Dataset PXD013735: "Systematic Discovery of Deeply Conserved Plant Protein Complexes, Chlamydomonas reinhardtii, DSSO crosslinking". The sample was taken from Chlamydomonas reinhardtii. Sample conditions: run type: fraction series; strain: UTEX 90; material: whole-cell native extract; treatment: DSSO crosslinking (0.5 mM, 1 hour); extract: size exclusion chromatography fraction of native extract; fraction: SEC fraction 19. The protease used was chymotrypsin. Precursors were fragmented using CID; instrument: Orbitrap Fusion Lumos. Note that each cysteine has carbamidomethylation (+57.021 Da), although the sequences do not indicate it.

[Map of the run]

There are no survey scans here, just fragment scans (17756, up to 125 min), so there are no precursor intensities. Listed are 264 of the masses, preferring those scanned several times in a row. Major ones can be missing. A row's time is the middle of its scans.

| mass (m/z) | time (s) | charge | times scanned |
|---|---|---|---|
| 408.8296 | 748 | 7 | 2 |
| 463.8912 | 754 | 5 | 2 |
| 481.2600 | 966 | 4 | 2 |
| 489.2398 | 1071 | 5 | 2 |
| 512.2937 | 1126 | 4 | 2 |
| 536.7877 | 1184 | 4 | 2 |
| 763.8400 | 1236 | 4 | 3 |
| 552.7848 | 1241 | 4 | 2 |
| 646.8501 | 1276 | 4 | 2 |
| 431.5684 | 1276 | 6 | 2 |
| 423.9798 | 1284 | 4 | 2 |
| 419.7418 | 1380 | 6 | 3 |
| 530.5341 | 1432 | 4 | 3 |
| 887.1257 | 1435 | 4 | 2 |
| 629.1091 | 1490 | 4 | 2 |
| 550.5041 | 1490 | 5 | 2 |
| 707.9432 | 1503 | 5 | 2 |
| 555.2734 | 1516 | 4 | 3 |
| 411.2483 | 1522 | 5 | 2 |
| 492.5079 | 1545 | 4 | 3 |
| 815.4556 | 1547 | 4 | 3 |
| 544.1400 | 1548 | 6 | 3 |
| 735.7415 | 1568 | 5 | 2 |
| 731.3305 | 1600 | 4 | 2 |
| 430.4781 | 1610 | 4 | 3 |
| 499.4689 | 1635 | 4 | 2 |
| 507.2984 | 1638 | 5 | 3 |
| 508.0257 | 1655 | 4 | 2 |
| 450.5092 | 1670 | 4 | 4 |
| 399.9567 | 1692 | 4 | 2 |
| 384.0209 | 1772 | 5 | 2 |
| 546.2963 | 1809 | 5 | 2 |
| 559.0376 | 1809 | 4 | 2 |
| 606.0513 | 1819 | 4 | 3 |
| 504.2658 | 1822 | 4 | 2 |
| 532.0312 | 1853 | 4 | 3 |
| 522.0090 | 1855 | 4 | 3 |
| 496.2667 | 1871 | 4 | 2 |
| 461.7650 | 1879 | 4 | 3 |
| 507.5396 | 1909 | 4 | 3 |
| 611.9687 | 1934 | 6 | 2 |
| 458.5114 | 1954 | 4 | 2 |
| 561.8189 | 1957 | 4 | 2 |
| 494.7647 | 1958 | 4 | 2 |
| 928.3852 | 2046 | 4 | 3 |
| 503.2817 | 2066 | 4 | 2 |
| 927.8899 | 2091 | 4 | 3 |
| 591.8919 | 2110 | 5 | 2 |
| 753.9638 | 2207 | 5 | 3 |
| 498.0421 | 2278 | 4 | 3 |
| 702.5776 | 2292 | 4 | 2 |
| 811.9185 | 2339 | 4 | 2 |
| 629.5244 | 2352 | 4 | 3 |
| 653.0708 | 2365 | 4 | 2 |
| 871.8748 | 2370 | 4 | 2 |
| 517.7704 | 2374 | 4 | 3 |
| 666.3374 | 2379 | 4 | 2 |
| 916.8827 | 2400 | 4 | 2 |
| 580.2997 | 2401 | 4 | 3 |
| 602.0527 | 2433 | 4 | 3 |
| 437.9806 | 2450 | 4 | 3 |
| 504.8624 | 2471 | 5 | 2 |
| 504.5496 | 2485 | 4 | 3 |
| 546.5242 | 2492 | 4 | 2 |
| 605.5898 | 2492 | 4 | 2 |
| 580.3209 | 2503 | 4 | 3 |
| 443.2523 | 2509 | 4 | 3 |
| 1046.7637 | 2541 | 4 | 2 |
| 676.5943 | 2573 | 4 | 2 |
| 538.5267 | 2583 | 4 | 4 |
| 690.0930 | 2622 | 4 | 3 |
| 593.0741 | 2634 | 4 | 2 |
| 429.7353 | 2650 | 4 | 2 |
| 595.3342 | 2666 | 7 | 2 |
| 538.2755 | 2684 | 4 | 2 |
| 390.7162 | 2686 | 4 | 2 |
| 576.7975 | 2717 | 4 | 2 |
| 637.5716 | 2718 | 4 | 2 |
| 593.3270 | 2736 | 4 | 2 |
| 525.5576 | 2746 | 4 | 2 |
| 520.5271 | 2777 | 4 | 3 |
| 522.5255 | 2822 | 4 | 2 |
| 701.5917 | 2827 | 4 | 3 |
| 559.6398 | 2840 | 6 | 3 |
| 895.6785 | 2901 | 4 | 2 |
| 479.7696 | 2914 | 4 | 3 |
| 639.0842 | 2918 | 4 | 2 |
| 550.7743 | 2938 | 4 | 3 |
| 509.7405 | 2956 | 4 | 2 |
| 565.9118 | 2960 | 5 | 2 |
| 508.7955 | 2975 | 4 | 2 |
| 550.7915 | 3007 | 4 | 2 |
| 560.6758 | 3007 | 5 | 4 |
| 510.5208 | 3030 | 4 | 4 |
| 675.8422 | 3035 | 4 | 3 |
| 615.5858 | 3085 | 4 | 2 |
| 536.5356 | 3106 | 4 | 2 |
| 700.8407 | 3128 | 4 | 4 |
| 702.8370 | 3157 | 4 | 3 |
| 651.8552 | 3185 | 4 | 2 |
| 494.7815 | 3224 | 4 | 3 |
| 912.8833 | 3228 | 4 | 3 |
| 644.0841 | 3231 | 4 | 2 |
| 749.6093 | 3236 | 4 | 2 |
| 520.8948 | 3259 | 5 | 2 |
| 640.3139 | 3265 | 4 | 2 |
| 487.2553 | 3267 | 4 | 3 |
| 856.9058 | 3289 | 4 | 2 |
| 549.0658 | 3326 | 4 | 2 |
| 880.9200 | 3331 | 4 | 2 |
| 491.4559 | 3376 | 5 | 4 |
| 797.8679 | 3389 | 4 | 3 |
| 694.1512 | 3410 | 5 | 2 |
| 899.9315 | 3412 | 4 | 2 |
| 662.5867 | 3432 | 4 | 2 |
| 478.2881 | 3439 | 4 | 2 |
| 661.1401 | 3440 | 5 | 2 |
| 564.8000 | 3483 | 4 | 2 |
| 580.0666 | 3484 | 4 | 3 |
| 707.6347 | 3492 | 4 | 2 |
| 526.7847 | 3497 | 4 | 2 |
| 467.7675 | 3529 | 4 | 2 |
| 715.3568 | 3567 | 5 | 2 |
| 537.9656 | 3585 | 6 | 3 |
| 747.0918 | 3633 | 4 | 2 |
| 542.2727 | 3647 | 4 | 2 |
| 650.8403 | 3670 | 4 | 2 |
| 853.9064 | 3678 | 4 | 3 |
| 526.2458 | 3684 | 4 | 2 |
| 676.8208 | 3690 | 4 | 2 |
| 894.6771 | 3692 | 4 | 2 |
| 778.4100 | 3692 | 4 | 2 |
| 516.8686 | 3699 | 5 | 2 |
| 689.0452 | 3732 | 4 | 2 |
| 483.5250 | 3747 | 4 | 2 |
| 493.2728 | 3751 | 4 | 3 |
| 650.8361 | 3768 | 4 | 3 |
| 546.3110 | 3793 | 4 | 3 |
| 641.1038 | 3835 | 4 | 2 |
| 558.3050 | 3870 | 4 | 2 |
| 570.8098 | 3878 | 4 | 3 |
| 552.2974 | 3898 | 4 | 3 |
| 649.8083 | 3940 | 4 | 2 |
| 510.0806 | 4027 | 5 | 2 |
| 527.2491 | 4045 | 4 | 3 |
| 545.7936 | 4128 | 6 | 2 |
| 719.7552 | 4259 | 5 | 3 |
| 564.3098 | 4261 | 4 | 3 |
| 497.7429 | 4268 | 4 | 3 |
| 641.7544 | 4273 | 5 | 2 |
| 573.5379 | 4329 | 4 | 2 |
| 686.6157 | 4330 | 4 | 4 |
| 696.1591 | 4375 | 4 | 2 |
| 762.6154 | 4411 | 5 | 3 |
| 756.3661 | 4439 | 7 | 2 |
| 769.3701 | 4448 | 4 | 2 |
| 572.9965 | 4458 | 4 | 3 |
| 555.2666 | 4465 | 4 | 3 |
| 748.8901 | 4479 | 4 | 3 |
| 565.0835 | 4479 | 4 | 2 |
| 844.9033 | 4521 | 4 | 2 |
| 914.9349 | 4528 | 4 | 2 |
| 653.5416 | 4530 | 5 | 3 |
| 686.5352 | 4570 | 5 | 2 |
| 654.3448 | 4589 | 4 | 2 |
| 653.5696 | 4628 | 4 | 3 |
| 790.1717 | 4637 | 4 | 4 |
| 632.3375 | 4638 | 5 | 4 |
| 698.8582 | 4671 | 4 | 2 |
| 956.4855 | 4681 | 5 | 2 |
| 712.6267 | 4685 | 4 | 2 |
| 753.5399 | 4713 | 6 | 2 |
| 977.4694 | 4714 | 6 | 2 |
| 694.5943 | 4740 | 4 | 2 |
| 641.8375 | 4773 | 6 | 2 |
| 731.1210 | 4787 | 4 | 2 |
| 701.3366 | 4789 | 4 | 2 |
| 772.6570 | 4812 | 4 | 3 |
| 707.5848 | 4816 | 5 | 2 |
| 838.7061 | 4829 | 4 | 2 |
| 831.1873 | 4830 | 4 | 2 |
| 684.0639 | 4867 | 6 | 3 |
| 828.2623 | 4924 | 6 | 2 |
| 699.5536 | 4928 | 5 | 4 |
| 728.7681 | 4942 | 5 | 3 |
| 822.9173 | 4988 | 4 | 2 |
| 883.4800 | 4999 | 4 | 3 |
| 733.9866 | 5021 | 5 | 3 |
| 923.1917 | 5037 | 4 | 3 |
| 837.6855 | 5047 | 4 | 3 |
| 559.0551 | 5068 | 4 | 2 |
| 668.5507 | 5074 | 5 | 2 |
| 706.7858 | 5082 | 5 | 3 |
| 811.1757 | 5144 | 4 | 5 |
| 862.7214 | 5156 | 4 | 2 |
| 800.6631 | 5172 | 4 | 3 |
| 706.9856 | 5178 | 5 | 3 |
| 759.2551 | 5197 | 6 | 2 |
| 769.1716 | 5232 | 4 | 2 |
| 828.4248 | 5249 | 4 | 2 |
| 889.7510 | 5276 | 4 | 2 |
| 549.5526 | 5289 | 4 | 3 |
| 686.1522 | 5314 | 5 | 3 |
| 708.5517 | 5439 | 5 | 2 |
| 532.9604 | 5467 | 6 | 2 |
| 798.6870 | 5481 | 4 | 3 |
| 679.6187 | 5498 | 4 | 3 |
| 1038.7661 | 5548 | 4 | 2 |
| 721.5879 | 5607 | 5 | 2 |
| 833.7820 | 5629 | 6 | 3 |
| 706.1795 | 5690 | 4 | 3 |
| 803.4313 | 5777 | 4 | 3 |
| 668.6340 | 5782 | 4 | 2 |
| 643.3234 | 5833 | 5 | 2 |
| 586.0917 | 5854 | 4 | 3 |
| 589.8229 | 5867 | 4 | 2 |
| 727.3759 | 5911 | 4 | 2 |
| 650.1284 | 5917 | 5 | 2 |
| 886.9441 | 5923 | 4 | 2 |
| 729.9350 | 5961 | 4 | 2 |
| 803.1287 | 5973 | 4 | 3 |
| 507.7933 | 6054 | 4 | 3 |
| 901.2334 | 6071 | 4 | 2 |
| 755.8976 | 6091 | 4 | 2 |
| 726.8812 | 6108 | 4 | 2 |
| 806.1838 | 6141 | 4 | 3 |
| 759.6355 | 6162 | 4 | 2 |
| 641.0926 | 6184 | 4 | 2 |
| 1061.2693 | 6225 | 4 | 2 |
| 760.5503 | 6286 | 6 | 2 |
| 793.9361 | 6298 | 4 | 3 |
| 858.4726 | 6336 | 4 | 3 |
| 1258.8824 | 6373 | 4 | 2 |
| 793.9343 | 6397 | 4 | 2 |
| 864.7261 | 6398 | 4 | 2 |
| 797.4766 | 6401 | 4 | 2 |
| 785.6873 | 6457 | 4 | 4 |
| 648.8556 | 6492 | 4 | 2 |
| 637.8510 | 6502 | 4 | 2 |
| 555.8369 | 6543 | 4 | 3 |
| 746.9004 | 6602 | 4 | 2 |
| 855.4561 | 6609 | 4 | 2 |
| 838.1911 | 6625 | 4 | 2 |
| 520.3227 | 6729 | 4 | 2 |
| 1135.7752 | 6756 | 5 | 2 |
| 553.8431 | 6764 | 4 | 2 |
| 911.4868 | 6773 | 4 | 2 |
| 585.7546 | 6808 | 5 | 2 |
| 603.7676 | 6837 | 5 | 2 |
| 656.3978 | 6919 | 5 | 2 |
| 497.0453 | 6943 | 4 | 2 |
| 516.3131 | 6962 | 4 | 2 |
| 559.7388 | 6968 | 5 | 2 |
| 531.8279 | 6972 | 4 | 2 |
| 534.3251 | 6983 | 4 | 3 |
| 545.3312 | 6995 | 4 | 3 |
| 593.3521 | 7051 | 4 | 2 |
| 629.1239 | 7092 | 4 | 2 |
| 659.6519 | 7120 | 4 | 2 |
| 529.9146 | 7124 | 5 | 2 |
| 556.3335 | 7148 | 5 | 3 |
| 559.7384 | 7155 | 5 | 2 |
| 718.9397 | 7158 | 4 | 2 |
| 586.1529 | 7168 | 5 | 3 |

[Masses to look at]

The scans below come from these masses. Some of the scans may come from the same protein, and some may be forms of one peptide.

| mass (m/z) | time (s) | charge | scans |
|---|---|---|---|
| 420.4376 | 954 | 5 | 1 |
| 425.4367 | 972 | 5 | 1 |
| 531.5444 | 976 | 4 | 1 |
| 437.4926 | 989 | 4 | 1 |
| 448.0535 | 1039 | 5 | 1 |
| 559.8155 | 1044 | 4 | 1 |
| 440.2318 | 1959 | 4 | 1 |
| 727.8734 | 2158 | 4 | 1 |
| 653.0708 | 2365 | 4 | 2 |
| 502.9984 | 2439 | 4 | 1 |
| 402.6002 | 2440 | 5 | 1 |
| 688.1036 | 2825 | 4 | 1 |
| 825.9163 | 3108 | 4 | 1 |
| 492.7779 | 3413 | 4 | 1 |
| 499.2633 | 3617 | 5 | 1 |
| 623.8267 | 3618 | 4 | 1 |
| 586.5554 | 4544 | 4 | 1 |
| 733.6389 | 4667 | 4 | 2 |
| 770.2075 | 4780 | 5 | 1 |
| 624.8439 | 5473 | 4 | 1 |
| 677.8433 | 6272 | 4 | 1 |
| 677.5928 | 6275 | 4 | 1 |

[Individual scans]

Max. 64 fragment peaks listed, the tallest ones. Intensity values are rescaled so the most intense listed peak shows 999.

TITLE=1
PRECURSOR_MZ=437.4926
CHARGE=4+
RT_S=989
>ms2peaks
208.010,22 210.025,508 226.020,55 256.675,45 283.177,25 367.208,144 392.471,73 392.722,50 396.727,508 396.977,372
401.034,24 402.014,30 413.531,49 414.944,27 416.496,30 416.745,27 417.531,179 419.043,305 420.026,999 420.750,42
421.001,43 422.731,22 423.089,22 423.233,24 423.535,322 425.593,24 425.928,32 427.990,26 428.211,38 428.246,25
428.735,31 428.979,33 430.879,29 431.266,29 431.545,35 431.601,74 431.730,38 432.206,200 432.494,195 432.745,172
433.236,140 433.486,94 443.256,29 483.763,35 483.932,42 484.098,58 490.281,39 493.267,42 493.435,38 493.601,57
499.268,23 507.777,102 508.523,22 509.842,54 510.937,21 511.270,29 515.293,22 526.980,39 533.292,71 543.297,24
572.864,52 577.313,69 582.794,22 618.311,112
Labelled peaks:
  367.208 y6^2
  431.730 y7^2
  618.311 y10^2
  256.675 b4^2
  443.256 b7^2
  507.777 b8^2
  543.297 b9^2
  490.281 b12^3
  499.268 b8-17^2
  433.236 p-17^4
  433.486 p-17^4 13C
Putative IDs: {"AKRRPFEEAARRPY": "90%"}
From: Suppressor of forked domain-containing protein (CHLRE_16g670300v5, A0A2K3CUA0)

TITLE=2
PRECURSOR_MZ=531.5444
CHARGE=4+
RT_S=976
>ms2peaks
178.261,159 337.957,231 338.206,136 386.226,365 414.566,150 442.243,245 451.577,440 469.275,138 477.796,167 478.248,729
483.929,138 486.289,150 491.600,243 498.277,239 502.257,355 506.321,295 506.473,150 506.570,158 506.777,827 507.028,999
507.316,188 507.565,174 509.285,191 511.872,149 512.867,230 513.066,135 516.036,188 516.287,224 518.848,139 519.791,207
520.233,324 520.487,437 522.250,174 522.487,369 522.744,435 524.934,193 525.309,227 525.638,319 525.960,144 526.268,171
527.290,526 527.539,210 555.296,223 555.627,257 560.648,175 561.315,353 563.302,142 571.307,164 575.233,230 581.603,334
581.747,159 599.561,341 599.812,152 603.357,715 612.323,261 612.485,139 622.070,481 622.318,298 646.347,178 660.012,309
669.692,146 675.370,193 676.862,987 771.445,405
Labelled peaks:
  603.357 y5
  771.445 y7
  386.226 y7^2
  675.370 y17^3
  506.777 y17^4
  519.791 b9^2
  676.862 b11^2
  451.577 b11^3
  483.929 b12^3
  527.290 p-17^4
  507.028 y17^4 13C
  527.539 p-17^4 13C
Putative IDs: {"VQRPKSARDWQPANKRSV": "90%"}
From: Ribulose bisphosphate carboxylase small subunit, chloroplastic 2 (RBCS2, P08475)

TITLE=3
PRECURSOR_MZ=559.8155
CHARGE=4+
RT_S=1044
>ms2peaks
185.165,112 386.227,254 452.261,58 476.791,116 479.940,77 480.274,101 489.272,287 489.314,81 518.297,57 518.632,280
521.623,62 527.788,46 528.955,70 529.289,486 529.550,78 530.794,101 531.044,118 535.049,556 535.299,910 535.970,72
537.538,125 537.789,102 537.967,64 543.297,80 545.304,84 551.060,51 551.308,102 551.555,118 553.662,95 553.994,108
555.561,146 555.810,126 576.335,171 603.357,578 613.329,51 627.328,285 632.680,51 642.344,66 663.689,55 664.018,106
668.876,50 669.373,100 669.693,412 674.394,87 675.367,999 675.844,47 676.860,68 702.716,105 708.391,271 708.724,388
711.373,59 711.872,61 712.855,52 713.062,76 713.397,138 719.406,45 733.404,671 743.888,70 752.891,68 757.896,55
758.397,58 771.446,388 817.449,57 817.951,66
Against scan 2, the neutral mass is about 113.08 Da heavier. Recurring here: that scan's y5, y7, y7^2 and y17^3. Shifted by that mass, divided by the ion's charge: scan 2's b9^2 to 576.335 (b10^2 here), b11^2 to 733.404 (b12^2 here), b11^3 to 489.272 (b12^3 here), b12^3 to 521.623 (b13^3 here).
Labelled peaks:
  489.314 y4
  603.357 y5
  674.394 y6
  771.446 y7
  386.227 y7^2
  543.297 y9^2
  757.896 y13^2
  632.680 y16^3
  675.367 y17^3
  708.391 y18^3
  576.335 b10^2
  669.373 b11^2
  733.404 b12^2
  489.272 b12^3
  521.623 b13^3
  817.449 b14^2
  545.304 b14^3
  185.165 a2
  555.561 p-17^4
  555.810 p-17^4 13C
  708.724 y18^3 13C
  758.397 y13^2 13C
  817.951 b14^2 13C
Putative IDs: {"LVQRPKSARDWQPANKRSV": "99%"}
From: Ribulose bisphosphate carboxylase small subunit, chloroplastic 2 (RBCS2, P08475)

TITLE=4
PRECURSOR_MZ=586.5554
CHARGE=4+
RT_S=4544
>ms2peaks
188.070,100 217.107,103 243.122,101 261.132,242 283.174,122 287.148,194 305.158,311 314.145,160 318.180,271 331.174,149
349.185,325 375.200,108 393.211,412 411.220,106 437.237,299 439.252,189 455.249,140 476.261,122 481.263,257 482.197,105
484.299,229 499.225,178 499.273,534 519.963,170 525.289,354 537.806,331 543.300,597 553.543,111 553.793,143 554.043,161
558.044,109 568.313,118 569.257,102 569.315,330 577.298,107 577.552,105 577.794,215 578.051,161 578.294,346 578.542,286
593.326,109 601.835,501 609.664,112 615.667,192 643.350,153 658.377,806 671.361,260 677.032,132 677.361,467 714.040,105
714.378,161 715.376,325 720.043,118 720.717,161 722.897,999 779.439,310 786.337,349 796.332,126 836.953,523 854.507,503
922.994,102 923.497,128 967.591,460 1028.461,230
Labelled peaks:
  537.806 y9^2
  601.835 y10^2
  658.377 y11^2
  439.252 y11^3
  722.897 y12^2
  779.439 y13^2
  519.963 y13^3
  836.953 y14^2
  922.994 y16^2
  615.667 y16^3
  677.361 y18^3
  720.043 y19^3
  558.044 y20^4
  314.145 b4
  499.225 b6
  786.337 b9
  1028.461 b11
  593.326 y10-17^2
  714.378 y12-17^2
  482.197 b6-17
  923.497 y16^2 13C
Putative IDs: {"GGAQGQATDIEIQANEILHHKL": "90%"}
From: ATP-dependent Clp protease proteolytic subunit (CHLRE_12g486100v5, A8IL21)

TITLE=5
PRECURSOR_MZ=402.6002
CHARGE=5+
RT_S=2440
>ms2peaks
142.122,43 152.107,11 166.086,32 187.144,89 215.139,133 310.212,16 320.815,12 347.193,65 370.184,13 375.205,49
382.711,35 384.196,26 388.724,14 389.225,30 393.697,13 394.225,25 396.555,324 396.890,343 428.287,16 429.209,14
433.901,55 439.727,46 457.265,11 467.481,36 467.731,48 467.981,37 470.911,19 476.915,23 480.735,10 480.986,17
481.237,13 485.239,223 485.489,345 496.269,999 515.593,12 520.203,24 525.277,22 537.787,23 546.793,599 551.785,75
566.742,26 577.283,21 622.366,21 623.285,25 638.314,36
Labelled peaks:
  347.193 y6^2
  382.711 y7^2
  525.277 y10^2
  433.901 y12^3
  476.915 y13^3
  577.283 y15^3
  320.815 b8^3
  566.742 b10^2
  623.285 b11^2
Putative IDs: {"AAHWDELHGDIAGARARY": "90%"}
From: Suppressor of forked domain-containing protein (CHLRE_16g670300v5, A0A2K3CUA0)

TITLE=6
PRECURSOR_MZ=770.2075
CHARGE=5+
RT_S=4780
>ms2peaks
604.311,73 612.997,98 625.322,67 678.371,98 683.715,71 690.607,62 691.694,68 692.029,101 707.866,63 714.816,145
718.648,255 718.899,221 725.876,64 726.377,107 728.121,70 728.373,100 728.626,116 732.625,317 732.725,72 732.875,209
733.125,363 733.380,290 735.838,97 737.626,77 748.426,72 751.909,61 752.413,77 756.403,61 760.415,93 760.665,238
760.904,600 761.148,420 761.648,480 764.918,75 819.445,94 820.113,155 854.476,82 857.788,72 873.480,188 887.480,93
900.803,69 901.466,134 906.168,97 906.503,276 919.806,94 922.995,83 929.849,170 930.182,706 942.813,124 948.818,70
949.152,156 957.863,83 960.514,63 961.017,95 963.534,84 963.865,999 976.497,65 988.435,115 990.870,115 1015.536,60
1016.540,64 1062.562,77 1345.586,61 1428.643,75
Labelled peaks:
  887.480 y15^2
  922.995 y16^2
  1015.536 y18^2
  819.445 y23^3
  752.413 b13^2
  625.322 b18^3
  691.694 b20^3
  692.029 b20^3 13C
Putative IDs: {"SLPNSRIM[Oxidation]IHQPLGGAQGQATDIEIQANEILHHKL picked at isotope +1": "30%"}
From: ATP-dependent Clp protease proteolytic subunit (CHLRE_12g486100v5, A8IL21), if the peptide is right

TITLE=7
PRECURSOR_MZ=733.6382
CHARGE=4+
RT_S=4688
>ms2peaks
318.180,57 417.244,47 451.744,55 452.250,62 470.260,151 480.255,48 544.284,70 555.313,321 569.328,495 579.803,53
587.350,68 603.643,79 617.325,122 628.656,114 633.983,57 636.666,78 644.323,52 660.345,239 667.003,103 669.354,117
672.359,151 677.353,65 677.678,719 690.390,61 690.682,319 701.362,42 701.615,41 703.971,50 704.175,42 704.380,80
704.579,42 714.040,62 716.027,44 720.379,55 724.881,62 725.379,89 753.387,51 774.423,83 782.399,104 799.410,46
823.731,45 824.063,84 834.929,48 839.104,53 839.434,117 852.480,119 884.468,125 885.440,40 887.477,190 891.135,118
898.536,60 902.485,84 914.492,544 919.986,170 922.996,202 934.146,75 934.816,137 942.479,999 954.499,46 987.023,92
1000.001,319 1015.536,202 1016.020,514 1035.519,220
Relative to scan 4, the neutral mass is about 588.33 Da heavier. The peaks in common include that scan's y16^2 and y18^3. Shifted by that mass: scan 4's b4 to 902.485 (b9 here).
Labelled peaks:
  887.477 y15^2
  922.996 y16^2
  987.023 y17^2
  1015.536 y18^2
  677.353 y18^3
  774.423 b8
  902.485 b9
  451.744 b9^2
  480.255 b10^2
  544.284 b11^2
  579.803 b12^2
  934.146 b26^3
  884.468 b9-18
  942.479 b10-17
  470.260 int. NEIL
Putative IDs: {"IHQPLGGAQGQATDIEIQANEILHHKL": "60%"}
From: ATP-dependent Clp protease proteolytic subunit (CHLRE_12g486100v5, A8IL21), if the peptide is right

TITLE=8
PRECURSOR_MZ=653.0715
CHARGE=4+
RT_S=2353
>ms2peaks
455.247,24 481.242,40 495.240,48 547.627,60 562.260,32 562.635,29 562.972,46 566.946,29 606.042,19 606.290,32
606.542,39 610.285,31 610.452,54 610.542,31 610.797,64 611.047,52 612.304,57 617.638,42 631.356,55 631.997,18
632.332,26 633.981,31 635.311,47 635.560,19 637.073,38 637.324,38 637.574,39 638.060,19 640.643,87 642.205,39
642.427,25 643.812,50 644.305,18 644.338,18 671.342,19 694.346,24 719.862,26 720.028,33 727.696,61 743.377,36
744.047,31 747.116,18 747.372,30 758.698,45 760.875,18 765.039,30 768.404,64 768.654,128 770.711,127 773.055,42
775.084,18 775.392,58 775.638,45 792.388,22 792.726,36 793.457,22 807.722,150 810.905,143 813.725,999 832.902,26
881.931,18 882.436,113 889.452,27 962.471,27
Labelled peaks:
  775.392 y13^2
  810.905 y14^2
  962.471 y17^2
  727.696 y19^3
  770.711 y20^3
  813.725 y21^3
  610.542 y21^4
  635.311 y22^4
  495.240 b9^2
  743.377 b20^3
  637.073 p-64^4
  610.797 y21^4 13C
  611.047 y21^4 13C2
  635.560 y22^4 13C
  637.324 p-64^4 13C
  637.574 p-64^4 13C2
Putative IDs: {"AVEETRM[Oxidation]GVAEDKVVKNHFASEF": "80%"}
From: alcohol dehydrogenase (adhE, Q1RS84), if the peptide is right

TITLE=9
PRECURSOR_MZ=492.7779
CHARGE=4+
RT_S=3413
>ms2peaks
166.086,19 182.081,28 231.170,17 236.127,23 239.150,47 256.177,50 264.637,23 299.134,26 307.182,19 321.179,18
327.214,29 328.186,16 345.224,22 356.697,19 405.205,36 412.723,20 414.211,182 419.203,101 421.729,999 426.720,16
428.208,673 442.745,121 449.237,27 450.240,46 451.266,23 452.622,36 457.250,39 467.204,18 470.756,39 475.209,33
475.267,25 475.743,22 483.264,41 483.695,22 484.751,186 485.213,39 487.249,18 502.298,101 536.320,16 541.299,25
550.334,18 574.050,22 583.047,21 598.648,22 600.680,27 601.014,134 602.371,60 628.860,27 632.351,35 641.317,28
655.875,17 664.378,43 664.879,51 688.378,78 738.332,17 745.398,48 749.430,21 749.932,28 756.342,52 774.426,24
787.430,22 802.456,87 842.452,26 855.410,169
Labelled peaks:
  182.081 y1
  451.266 y3
  550.334 y4
  774.426 y6
  536.320 y9^2
  628.860 y11^2
  664.378 y12^2
  749.430 y14^2
  236.127 b4^2
  264.637 b5^2
  321.179 b6^2
  356.697 b7^2
  449.237 b9^2
  484.751 b10^2
  541.299 b11^2
  405.205 b8-17^2
  632.351 b13-18^2
  664.879 y12^2 13C
  749.932 y14^2 13C
Putative IDs: {"HVPHGLANAALISHVIRY": "90%"}
From: alcohol dehydrogenase (adhE, Q1RS84)

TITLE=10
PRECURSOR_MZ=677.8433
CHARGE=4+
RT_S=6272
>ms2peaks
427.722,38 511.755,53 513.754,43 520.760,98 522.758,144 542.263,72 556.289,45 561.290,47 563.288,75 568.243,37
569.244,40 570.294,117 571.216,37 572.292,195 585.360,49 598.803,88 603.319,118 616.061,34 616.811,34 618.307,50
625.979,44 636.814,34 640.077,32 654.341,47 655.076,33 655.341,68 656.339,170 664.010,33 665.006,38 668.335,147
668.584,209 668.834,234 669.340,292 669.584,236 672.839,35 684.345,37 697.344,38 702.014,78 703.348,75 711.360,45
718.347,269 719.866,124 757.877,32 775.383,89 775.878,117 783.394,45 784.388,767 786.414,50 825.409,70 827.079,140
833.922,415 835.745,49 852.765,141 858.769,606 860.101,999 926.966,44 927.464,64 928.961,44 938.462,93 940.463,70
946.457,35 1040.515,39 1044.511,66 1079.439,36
Labelled peaks:
  833.922 y13^2
  556.289 y13^3
  542.263 b4
  655.341 b5
  784.388 b6
  1040.515 b8
  520.760 b8^2
  598.803 b9^2
  719.866 b11^2
  825.409 y13-17^2
  511.755 b8-18^2
  711.360 b11-17^2
  775.383 b12-17^2
  672.839 p-18^4
  656.339 b5 13C
Putative IDs: {"EQQRLEQQRLEQQQRHQAEML picked at isotope +2": "90%", "IDGRDVPTWVEELLHDLDSRQVN picked at isotope +2": "5%"}
From: Uncharacterized protein (CHLRE_06g300850v5, A0A2K3DQZ4)

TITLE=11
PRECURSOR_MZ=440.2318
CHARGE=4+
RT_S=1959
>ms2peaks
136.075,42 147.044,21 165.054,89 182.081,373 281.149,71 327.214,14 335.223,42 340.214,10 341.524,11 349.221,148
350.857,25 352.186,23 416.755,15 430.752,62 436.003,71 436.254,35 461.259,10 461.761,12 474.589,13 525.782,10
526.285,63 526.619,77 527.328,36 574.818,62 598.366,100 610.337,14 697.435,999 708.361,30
Labelled peaks:
  182.081 y1
  281.149 y2
  708.361 y6
  461.259 b9^2
  525.782 b10^2
  350.857 b10^3
  526.285 b15^3
  136.075 Imm-Y
  461.761 b9^2 13C
  526.619 b15^3 13C
Putative IDs: {"KKGLPDANPEDVRGVY": "65%"}
From: Suppressor of forked domain-containing protein (CHLRE_16g670300v5, A0A2K3CUA0), if the peptide is right

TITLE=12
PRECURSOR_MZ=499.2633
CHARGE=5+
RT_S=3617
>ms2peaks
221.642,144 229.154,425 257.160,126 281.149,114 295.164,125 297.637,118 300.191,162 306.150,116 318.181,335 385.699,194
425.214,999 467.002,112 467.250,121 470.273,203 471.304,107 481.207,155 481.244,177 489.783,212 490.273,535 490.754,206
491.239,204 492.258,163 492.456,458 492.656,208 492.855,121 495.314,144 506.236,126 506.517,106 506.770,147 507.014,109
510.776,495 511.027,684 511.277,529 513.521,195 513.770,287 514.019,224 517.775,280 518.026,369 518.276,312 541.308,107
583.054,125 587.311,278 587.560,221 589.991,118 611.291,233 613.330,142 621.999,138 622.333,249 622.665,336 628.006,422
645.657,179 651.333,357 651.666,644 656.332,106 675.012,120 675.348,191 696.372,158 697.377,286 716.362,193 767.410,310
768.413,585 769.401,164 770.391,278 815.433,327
Labelled peaks:
  425.214 y3
  611.291 y4
  306.150 y4^2
  651.333 y15^3
  675.012 y16^3
  470.273 b4
  541.308 b5
  656.332 b6
  589.991 b15^3
  628.006 b16^3
  297.637 y4-17^2
  651.666 y15^3 13C
  675.348 y16^3 13C
Putative IDs: {"AREIADEIKNKLKEENWSRY": "90%"}
From: Inner arm dynein light chain (TCTEX2B, Q6IET4)

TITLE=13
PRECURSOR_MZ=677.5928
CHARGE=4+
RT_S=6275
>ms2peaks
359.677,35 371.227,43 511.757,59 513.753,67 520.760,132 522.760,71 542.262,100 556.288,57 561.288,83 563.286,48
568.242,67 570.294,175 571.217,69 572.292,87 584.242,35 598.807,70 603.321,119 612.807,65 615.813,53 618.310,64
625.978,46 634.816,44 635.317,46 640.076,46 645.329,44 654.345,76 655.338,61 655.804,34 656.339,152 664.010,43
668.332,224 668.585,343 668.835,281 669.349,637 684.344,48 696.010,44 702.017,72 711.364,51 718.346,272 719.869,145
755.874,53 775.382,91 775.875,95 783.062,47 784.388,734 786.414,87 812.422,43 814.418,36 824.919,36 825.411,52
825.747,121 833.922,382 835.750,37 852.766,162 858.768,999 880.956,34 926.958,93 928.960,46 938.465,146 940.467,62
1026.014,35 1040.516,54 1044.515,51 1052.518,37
Labelled peaks:
  634.816 y10^2
  755.874 y12^2
  833.922 y13^2
  556.288 y13^3
  542.262 b4
  784.388 b6
  1040.516 b8
  520.760 b8^2
  598.807 b9^2
  719.869 b11^2
  824.919 y13-18^2
  825.411 y13-17^2
  511.757 b8-18^2
  711.364 b11-17^2
  775.382 b12-17^2
  635.317 y10^2 13C
Putative IDs: {"EQQRLEQQRLEQQQRHQAEML picked at isotope +1": "90%", "IDGRDVPTWVEELLHDLDSRQVN picked at isotope +1": "5%"}
From: Uncharacterized protein (CHLRE_06g300850v5, A0A2K3DQZ4)

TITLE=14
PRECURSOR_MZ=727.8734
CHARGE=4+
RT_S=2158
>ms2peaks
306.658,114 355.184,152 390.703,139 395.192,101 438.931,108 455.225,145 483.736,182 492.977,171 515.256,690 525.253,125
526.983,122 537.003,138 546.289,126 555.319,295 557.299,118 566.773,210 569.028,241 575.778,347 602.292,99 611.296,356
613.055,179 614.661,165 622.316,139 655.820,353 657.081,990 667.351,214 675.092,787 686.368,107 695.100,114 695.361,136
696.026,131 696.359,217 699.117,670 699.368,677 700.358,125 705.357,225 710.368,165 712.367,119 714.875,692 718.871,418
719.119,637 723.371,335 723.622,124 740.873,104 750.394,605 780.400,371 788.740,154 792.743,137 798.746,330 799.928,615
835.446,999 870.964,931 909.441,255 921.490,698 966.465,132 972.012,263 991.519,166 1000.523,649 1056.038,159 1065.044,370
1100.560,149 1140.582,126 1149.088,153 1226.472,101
Labelled peaks:
  546.289 y4
  622.316 y10^2
  686.368 y11^2
  714.875 y12^2
  750.394 y13^2
  799.928 y14^2
  835.446 y15^2
  557.299 y15^3
  870.964 y16^2
  921.490 y17^2
  614.661 y17^3
  972.012 y18^2
  1000.523 y19^2
  667.351 y19^3
  1065.044 y20^2
  710.368 y20^3
  1100.560 y21^2
  1149.088 y22^2
  798.746 y23^3
  699.117 y27^4
  515.256 b5
  306.658 b6^2
  355.184 b7^2
  780.400 b8
  390.703 b8^2
  909.441 b9
  455.225 b9^2
  966.465 b10
  483.736 b10^2
  655.820 b14^2
  705.357 b15^2
  740.873 b16^2
  991.519 y19-18^2
  1056.038 y20-18^2
  1140.582 y22-17^2
  525.253 b11-18^2
  575.778 b12-18^2
  611.296 b13-18^2
  723.371 p-18^4
  723.622 p-17^4
  395.192 int. PPAE
  699.368 y27^4 13C
Putative IDs: {"DRATAPPAEGTTAAVAGKSLPERDREEL": "99%"}
From: Suppressor of forked domain-containing protein (CHLRE_16g670300v5, A0A2K3CUA0)

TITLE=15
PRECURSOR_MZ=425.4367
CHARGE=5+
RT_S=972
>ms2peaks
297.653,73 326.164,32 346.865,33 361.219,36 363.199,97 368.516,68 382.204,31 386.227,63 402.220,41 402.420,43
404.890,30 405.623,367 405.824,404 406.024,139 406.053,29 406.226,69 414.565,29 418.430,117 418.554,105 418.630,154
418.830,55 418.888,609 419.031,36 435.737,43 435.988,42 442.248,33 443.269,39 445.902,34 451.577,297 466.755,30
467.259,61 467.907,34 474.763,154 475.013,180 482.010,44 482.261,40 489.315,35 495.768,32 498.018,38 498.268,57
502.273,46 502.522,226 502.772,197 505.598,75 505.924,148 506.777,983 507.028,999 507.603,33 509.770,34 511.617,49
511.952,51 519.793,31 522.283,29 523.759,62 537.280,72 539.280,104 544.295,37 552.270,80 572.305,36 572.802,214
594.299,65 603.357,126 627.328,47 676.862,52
Same neutral mass as scan 2, at another charge and at about the same time. Shared peaks include scan 2's b9^2, b11^2, b11^3, y5 and y7^2.
Labelled peaks:
  361.219 y3
  489.315 y4
  603.357 y5
  386.227 y7^2
  505.598 y13^3
  405.623 y17^5
  519.793 b9^2
  346.865 b9^3
  676.862 b11^2
  451.577 b11^3
  507.603 b13^3
  405.824 y17^5 13C
  406.024 y17^5 13C2
  406.226 y17^5 13C3
Putative IDs: {"VQRPKSARDWQPANKRSV": "90%"}
From: Ribulose bisphosphate carboxylase small subunit, chloroplastic 2 (RBCS2, P08475)

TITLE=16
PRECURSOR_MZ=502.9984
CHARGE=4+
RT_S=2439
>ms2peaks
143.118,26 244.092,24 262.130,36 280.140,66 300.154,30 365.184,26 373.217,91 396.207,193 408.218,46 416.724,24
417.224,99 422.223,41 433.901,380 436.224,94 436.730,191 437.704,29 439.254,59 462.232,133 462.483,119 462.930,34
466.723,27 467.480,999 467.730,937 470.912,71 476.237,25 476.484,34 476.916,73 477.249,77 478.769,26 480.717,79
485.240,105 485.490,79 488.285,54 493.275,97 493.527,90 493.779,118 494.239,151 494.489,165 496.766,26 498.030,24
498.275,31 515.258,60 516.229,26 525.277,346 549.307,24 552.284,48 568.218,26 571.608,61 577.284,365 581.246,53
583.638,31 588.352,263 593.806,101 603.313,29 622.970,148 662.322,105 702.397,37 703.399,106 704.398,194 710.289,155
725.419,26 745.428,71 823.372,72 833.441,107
The same neutral mass as scan 5, in a different charge state and at about the same time. Recurring here: that scan's y10^2, y12^3, y13^3 and y15^3.
Labelled peaks:
  439.254 y8^2
  496.766 y9^2
  525.277 y10^2
  593.806 y11^2
  396.207 y11^3
  433.901 y12^3
  476.916 y13^3
  515.258 y14^3
  577.284 y15^3
  622.970 y16^3
  467.480 y16^4
  485.240 y17^4
  280.140 b3
  581.246 b5
  710.289 b6
  823.372 b7
  480.717 b8^2
  262.130 b3-18
  300.154 int. DIA
  568.218 int. HWDE
  467.730 y16^4 13C
  477.249 y13^3 13C
  485.490 y17^4 13C
Putative IDs: {"AAHWDELHGDIAGARARY": "99%"}
From: Suppressor of forked domain-containing protein (CHLRE_16g670300v5, A0A2K3CUA0)

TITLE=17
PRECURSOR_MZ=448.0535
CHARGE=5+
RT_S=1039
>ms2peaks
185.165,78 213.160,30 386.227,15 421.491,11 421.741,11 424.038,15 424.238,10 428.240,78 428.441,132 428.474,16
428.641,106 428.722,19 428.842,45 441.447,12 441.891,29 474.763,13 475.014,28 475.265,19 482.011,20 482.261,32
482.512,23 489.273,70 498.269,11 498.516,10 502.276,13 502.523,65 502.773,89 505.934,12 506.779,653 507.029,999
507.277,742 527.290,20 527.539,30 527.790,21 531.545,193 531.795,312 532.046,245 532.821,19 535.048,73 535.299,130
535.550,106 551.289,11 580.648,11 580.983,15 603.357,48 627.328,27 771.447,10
The same neutral mass as scan 3, at another charge and at about the same time. The peaks in common include scan 3's b12^3, y5, y7 and y7^2.
Labelled peaks:
  603.357 y5
  771.447 y7
  386.227 y7^2
  580.648 y15^3
  213.160 b2
  489.273 b12^3
  185.165 a2
  580.983 y15^3 13C
Putative IDs: {"LVQRPKSARDWQPANKRSV": "60%"}
From: Ribulose bisphosphate carboxylase small subunit, chloroplastic 2 (RBCS2, P08475), if the peptide is right

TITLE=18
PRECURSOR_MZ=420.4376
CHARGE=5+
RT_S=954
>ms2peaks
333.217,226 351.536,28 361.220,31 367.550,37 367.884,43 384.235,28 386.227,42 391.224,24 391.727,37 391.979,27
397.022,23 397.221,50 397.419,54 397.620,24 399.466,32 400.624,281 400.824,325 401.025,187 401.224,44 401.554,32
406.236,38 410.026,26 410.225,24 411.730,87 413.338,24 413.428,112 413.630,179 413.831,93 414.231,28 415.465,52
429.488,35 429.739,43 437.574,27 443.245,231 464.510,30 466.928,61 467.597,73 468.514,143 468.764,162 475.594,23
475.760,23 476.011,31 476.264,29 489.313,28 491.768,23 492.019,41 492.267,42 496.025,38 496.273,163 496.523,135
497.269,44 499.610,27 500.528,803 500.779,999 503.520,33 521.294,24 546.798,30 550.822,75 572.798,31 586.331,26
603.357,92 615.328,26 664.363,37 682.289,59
Labelled peaks:
  361.220 y3
  489.313 y4
  603.357 y5
  386.227 y7^2
  497.269 y13^3
  400.624 y17^5
  384.235 b3
  351.536 b9^3
  664.363 b11^2
  443.245 b11^3
  475.594 b12^3
  586.331 y5-17
  400.824 y17^5 13C
  401.025 y17^5 13C2
  401.224 y17^5 13C3
Putative IDs: {"VQRPKTARDFQPANKRSV": "90%"}
From: Ribulose bisphosphate carboxylase small subunit, chloroplastic 1 (RBCS1, P00873)

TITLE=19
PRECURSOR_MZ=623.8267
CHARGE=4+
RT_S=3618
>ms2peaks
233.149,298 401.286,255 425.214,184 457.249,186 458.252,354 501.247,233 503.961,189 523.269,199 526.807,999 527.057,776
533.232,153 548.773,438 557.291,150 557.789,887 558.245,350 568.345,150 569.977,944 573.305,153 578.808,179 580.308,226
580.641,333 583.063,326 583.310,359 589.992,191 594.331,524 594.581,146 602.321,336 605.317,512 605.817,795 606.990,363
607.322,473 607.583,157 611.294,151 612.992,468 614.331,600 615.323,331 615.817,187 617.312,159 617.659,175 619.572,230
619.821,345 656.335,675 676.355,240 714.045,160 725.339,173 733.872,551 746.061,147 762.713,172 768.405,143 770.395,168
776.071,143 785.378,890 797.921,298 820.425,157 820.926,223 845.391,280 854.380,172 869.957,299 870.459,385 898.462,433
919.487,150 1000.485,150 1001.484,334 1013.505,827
The same neutral mass as scan 12, at another charge and at about the same time. The peaks in common include that scan's b6, b15^3, y3 and y4.
Labelled peaks:
  425.214 y3
  611.294 y4
  725.339 y5
  854.380 y6
  733.872 y11^2
  797.921 y12^2
  569.977 y13^3
  612.992 y14^3
  656.335 b6
  785.378 b7
  898.462 b8
  503.961 b13^3
  589.992 b15^3
  619.572 p-17^4
  619.821 p-17^4 13C
Putative IDs: {"AREIADEIKNKLKEENWSRY": "90%"}
From: Inner arm dynein light chain (TCTEX2B, Q6IET4)

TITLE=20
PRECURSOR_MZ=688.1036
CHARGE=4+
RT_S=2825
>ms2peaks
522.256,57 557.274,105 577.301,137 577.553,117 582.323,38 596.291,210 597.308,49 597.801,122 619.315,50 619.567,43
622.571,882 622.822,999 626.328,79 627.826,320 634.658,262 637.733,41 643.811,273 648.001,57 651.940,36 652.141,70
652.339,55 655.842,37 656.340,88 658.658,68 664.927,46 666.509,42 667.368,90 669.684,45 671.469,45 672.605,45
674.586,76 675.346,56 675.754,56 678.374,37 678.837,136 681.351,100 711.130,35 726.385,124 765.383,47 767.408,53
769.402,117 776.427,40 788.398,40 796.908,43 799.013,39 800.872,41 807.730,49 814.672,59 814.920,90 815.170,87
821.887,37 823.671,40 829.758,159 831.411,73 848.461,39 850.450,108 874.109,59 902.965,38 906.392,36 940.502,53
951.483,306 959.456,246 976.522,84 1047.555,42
Labelled peaks: none made
Putative IDs: no confident match

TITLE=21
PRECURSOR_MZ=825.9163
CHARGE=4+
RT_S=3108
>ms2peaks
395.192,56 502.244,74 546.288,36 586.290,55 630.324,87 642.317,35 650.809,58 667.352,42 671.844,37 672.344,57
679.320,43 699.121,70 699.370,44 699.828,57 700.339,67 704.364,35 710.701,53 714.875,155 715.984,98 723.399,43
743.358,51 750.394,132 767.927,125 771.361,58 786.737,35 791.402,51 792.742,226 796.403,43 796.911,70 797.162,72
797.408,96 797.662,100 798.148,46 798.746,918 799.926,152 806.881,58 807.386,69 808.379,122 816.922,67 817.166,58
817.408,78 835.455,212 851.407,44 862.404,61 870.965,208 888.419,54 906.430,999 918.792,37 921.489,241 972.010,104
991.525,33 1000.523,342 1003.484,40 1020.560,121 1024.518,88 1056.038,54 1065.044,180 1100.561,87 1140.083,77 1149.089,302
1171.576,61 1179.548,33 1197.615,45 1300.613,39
Labelled peaks:
  546.288 y4
  817.408 y6
  714.875 y12^2
  750.394 y13^2
  799.926 y14^2
  870.965 y16^2
  921.489 y17^2
  972.010 y18^2
  1000.523 y19^2
  667.352 y19^3
  1065.044 y20^2
  1100.561 y21^2
  1149.089 y22^2
  1197.615 y23^2
  798.746 y23^3
  1024.518 y29^3
  796.911 y30^4
  906.430 b8
  1003.484 b9
  502.244 b9^2
  1171.576 b11
  586.290 b11^2
  1300.613 b12
  650.809 b12^2
  679.320 b13^2
  851.407 b17^2
  918.792 b27^3
  991.525 y19-18^2
  1056.038 y20-18^2
  1140.083 y22-18^2
  888.419 b8-18
  771.361 b15-18^2
  806.881 b16-18^2
  395.192 int. PPAE
  797.162 y30^4 13C
  797.408 y30^4 13C2
  797.662 y30^4 13C3
  807.386 b16-18^2 13C
Putative IDs: {"DLYDRATAPPAEGTTAAVAGKSLPERDREEL picked at isotope +1": "99%"}
From: Suppressor of forked domain-containing protein (CHLRE_16g670300v5, A0A2K3CUA0)

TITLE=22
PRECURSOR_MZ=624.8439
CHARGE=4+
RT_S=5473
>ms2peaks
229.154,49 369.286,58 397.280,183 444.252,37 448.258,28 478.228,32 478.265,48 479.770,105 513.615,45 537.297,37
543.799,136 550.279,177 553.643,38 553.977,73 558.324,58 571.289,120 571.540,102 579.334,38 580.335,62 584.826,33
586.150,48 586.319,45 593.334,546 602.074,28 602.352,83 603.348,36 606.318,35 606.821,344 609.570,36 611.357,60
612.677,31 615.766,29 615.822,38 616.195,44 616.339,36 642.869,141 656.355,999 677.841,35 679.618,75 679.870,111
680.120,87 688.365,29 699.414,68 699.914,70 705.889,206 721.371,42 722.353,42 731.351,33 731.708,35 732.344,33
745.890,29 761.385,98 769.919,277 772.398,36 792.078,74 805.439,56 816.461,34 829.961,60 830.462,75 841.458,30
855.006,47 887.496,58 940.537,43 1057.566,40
Labelled peaks:
  603.348 y5
  550.279 y9^2
  606.821 y10^2
  656.355 y11^2
  705.889 y12^2
  769.919 y13^2
  513.615 y13^3
  805.439 y14^2
  537.297 y14^3
  478.265 b4
  816.461 b8
  887.496 b9
  444.252 b9^2
  479.770 b10^2
  543.799 b11^2
  593.334 b12^2
  642.869 b13^2
  699.414 b14^2
  586.319 y5-17
  584.826 b12-17^2
  699.914 b14^2 13C
Putative IDs: {"KSYVGPLAAAQVVLPHDFDSIRL": "90%"}
From: Suppressor of forked domain-containing protein (CHLRE_16g670300v5, A0A2K3CUA0)

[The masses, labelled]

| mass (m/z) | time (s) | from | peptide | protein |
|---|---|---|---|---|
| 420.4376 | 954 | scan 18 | VQRPKTARDFQPANKRSV | RBCS1 |
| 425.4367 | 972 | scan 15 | VQRPKSARDWQPANKRSV | RBCS2 |
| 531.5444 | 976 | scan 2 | VQRPKSARDWQPANKRSV | RBCS2 |
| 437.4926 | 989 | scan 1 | AKRRPFEEAARRPY | Suppressor of forked domain-containing protein (A0A2K3CUA0) |
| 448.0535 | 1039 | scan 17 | LVQRPKSARDWQPANKRSV (uncertain) | RBCS2, if the peptide is right |
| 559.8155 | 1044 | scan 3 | LVQRPKSARDWQPANKRSV | RBCS2 |
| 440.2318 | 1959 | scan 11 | KKGLPDANPEDVRGVY (uncertain) | Suppressor of forked domain-containing protein (A0A2K3CUA0), if the peptide is right |
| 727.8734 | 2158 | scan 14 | DRATAPPAEGTTAAVAGKSLPERDREEL | Suppressor of forked domain-containing protein (A0A2K3CUA0) |
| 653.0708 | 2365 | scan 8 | AVEETRM[Oxidation]GVAEDKVVKNHFASEF (uncertain) | adhE, if the peptide is right |
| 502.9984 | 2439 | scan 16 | AAHWDELHGDIAGARARY | Suppressor of forked domain-containing protein (A0A2K3CUA0) |
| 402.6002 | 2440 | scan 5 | AAHWDELHGDIAGARARY | Suppressor of forked domain-containing protein (A0A2K3CUA0) |
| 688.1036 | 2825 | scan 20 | unlabelled | - |
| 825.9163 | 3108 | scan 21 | DLYDRATAPPAEGTTAAVAGKSLPERDREEL picked at isotope +1 | Suppressor of forked domain-containing protein (A0A2K3CUA0) |
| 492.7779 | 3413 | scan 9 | HVPHGLANAALISHVIRY | adhE |
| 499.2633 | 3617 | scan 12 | AREIADEIKNKLKEENWSRY | TCTEX2B |
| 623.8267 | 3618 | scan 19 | AREIADEIKNKLKEENWSRY | TCTEX2B |
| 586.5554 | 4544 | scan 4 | GGAQGQATDIEIQANEILHHKL | ATP-dependent Clp protease proteolytic subunit (A8IL21) |
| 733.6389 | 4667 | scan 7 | IHQPLGGAQGQATDIEIQANEILHHKL (uncertain) | ATP-dependent Clp protease proteolytic subunit (A8IL21), if the peptide is right |
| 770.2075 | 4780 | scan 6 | SLPNSRIM[Oxidation]IHQPLGGAQGQATDIEIQANEILHHKL picked at isotope +1 (only a guess) | ATP-dependent Clp protease proteolytic subunit (A8IL21), if the peptide is right |
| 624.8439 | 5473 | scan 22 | KSYVGPLAAAQVVLPHDFDSIRL | Suppressor of forked domain-containing protein (A0A2K3CUA0) |
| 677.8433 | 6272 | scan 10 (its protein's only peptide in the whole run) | EQQRLEQQRLEQQQRHQAEML picked at isotope +2 | Uncharacterized protein (A0A2K3DQZ4) (rests on one peptide) |
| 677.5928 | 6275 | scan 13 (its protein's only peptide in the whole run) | EQQRLEQQRLEQQQRHQAEML picked at isotope +1 | Uncharacterized protein (A0A2K3DQZ4) (rests on one peptide) |

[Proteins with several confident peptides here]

- Scans 1, 5, 14, 16, 21 and 22: 5 peptides of Suppressor of forked domain-containing protein (CHLRE_16g670300v5, A0A2K3CUA0). These scans cover residues 202-224, 347-360, 503-520 and 631-661 of its 801 residues. Scan 11 may belong here too.
- Scans 2, 3 and 15: 2 peptides of Ribulose bisphosphate carboxylase small subunit, chloroplastic 2 (RBCS2, P08475). These scans cover residues 167-185 of its 185 residues. Scan 17 may belong here too.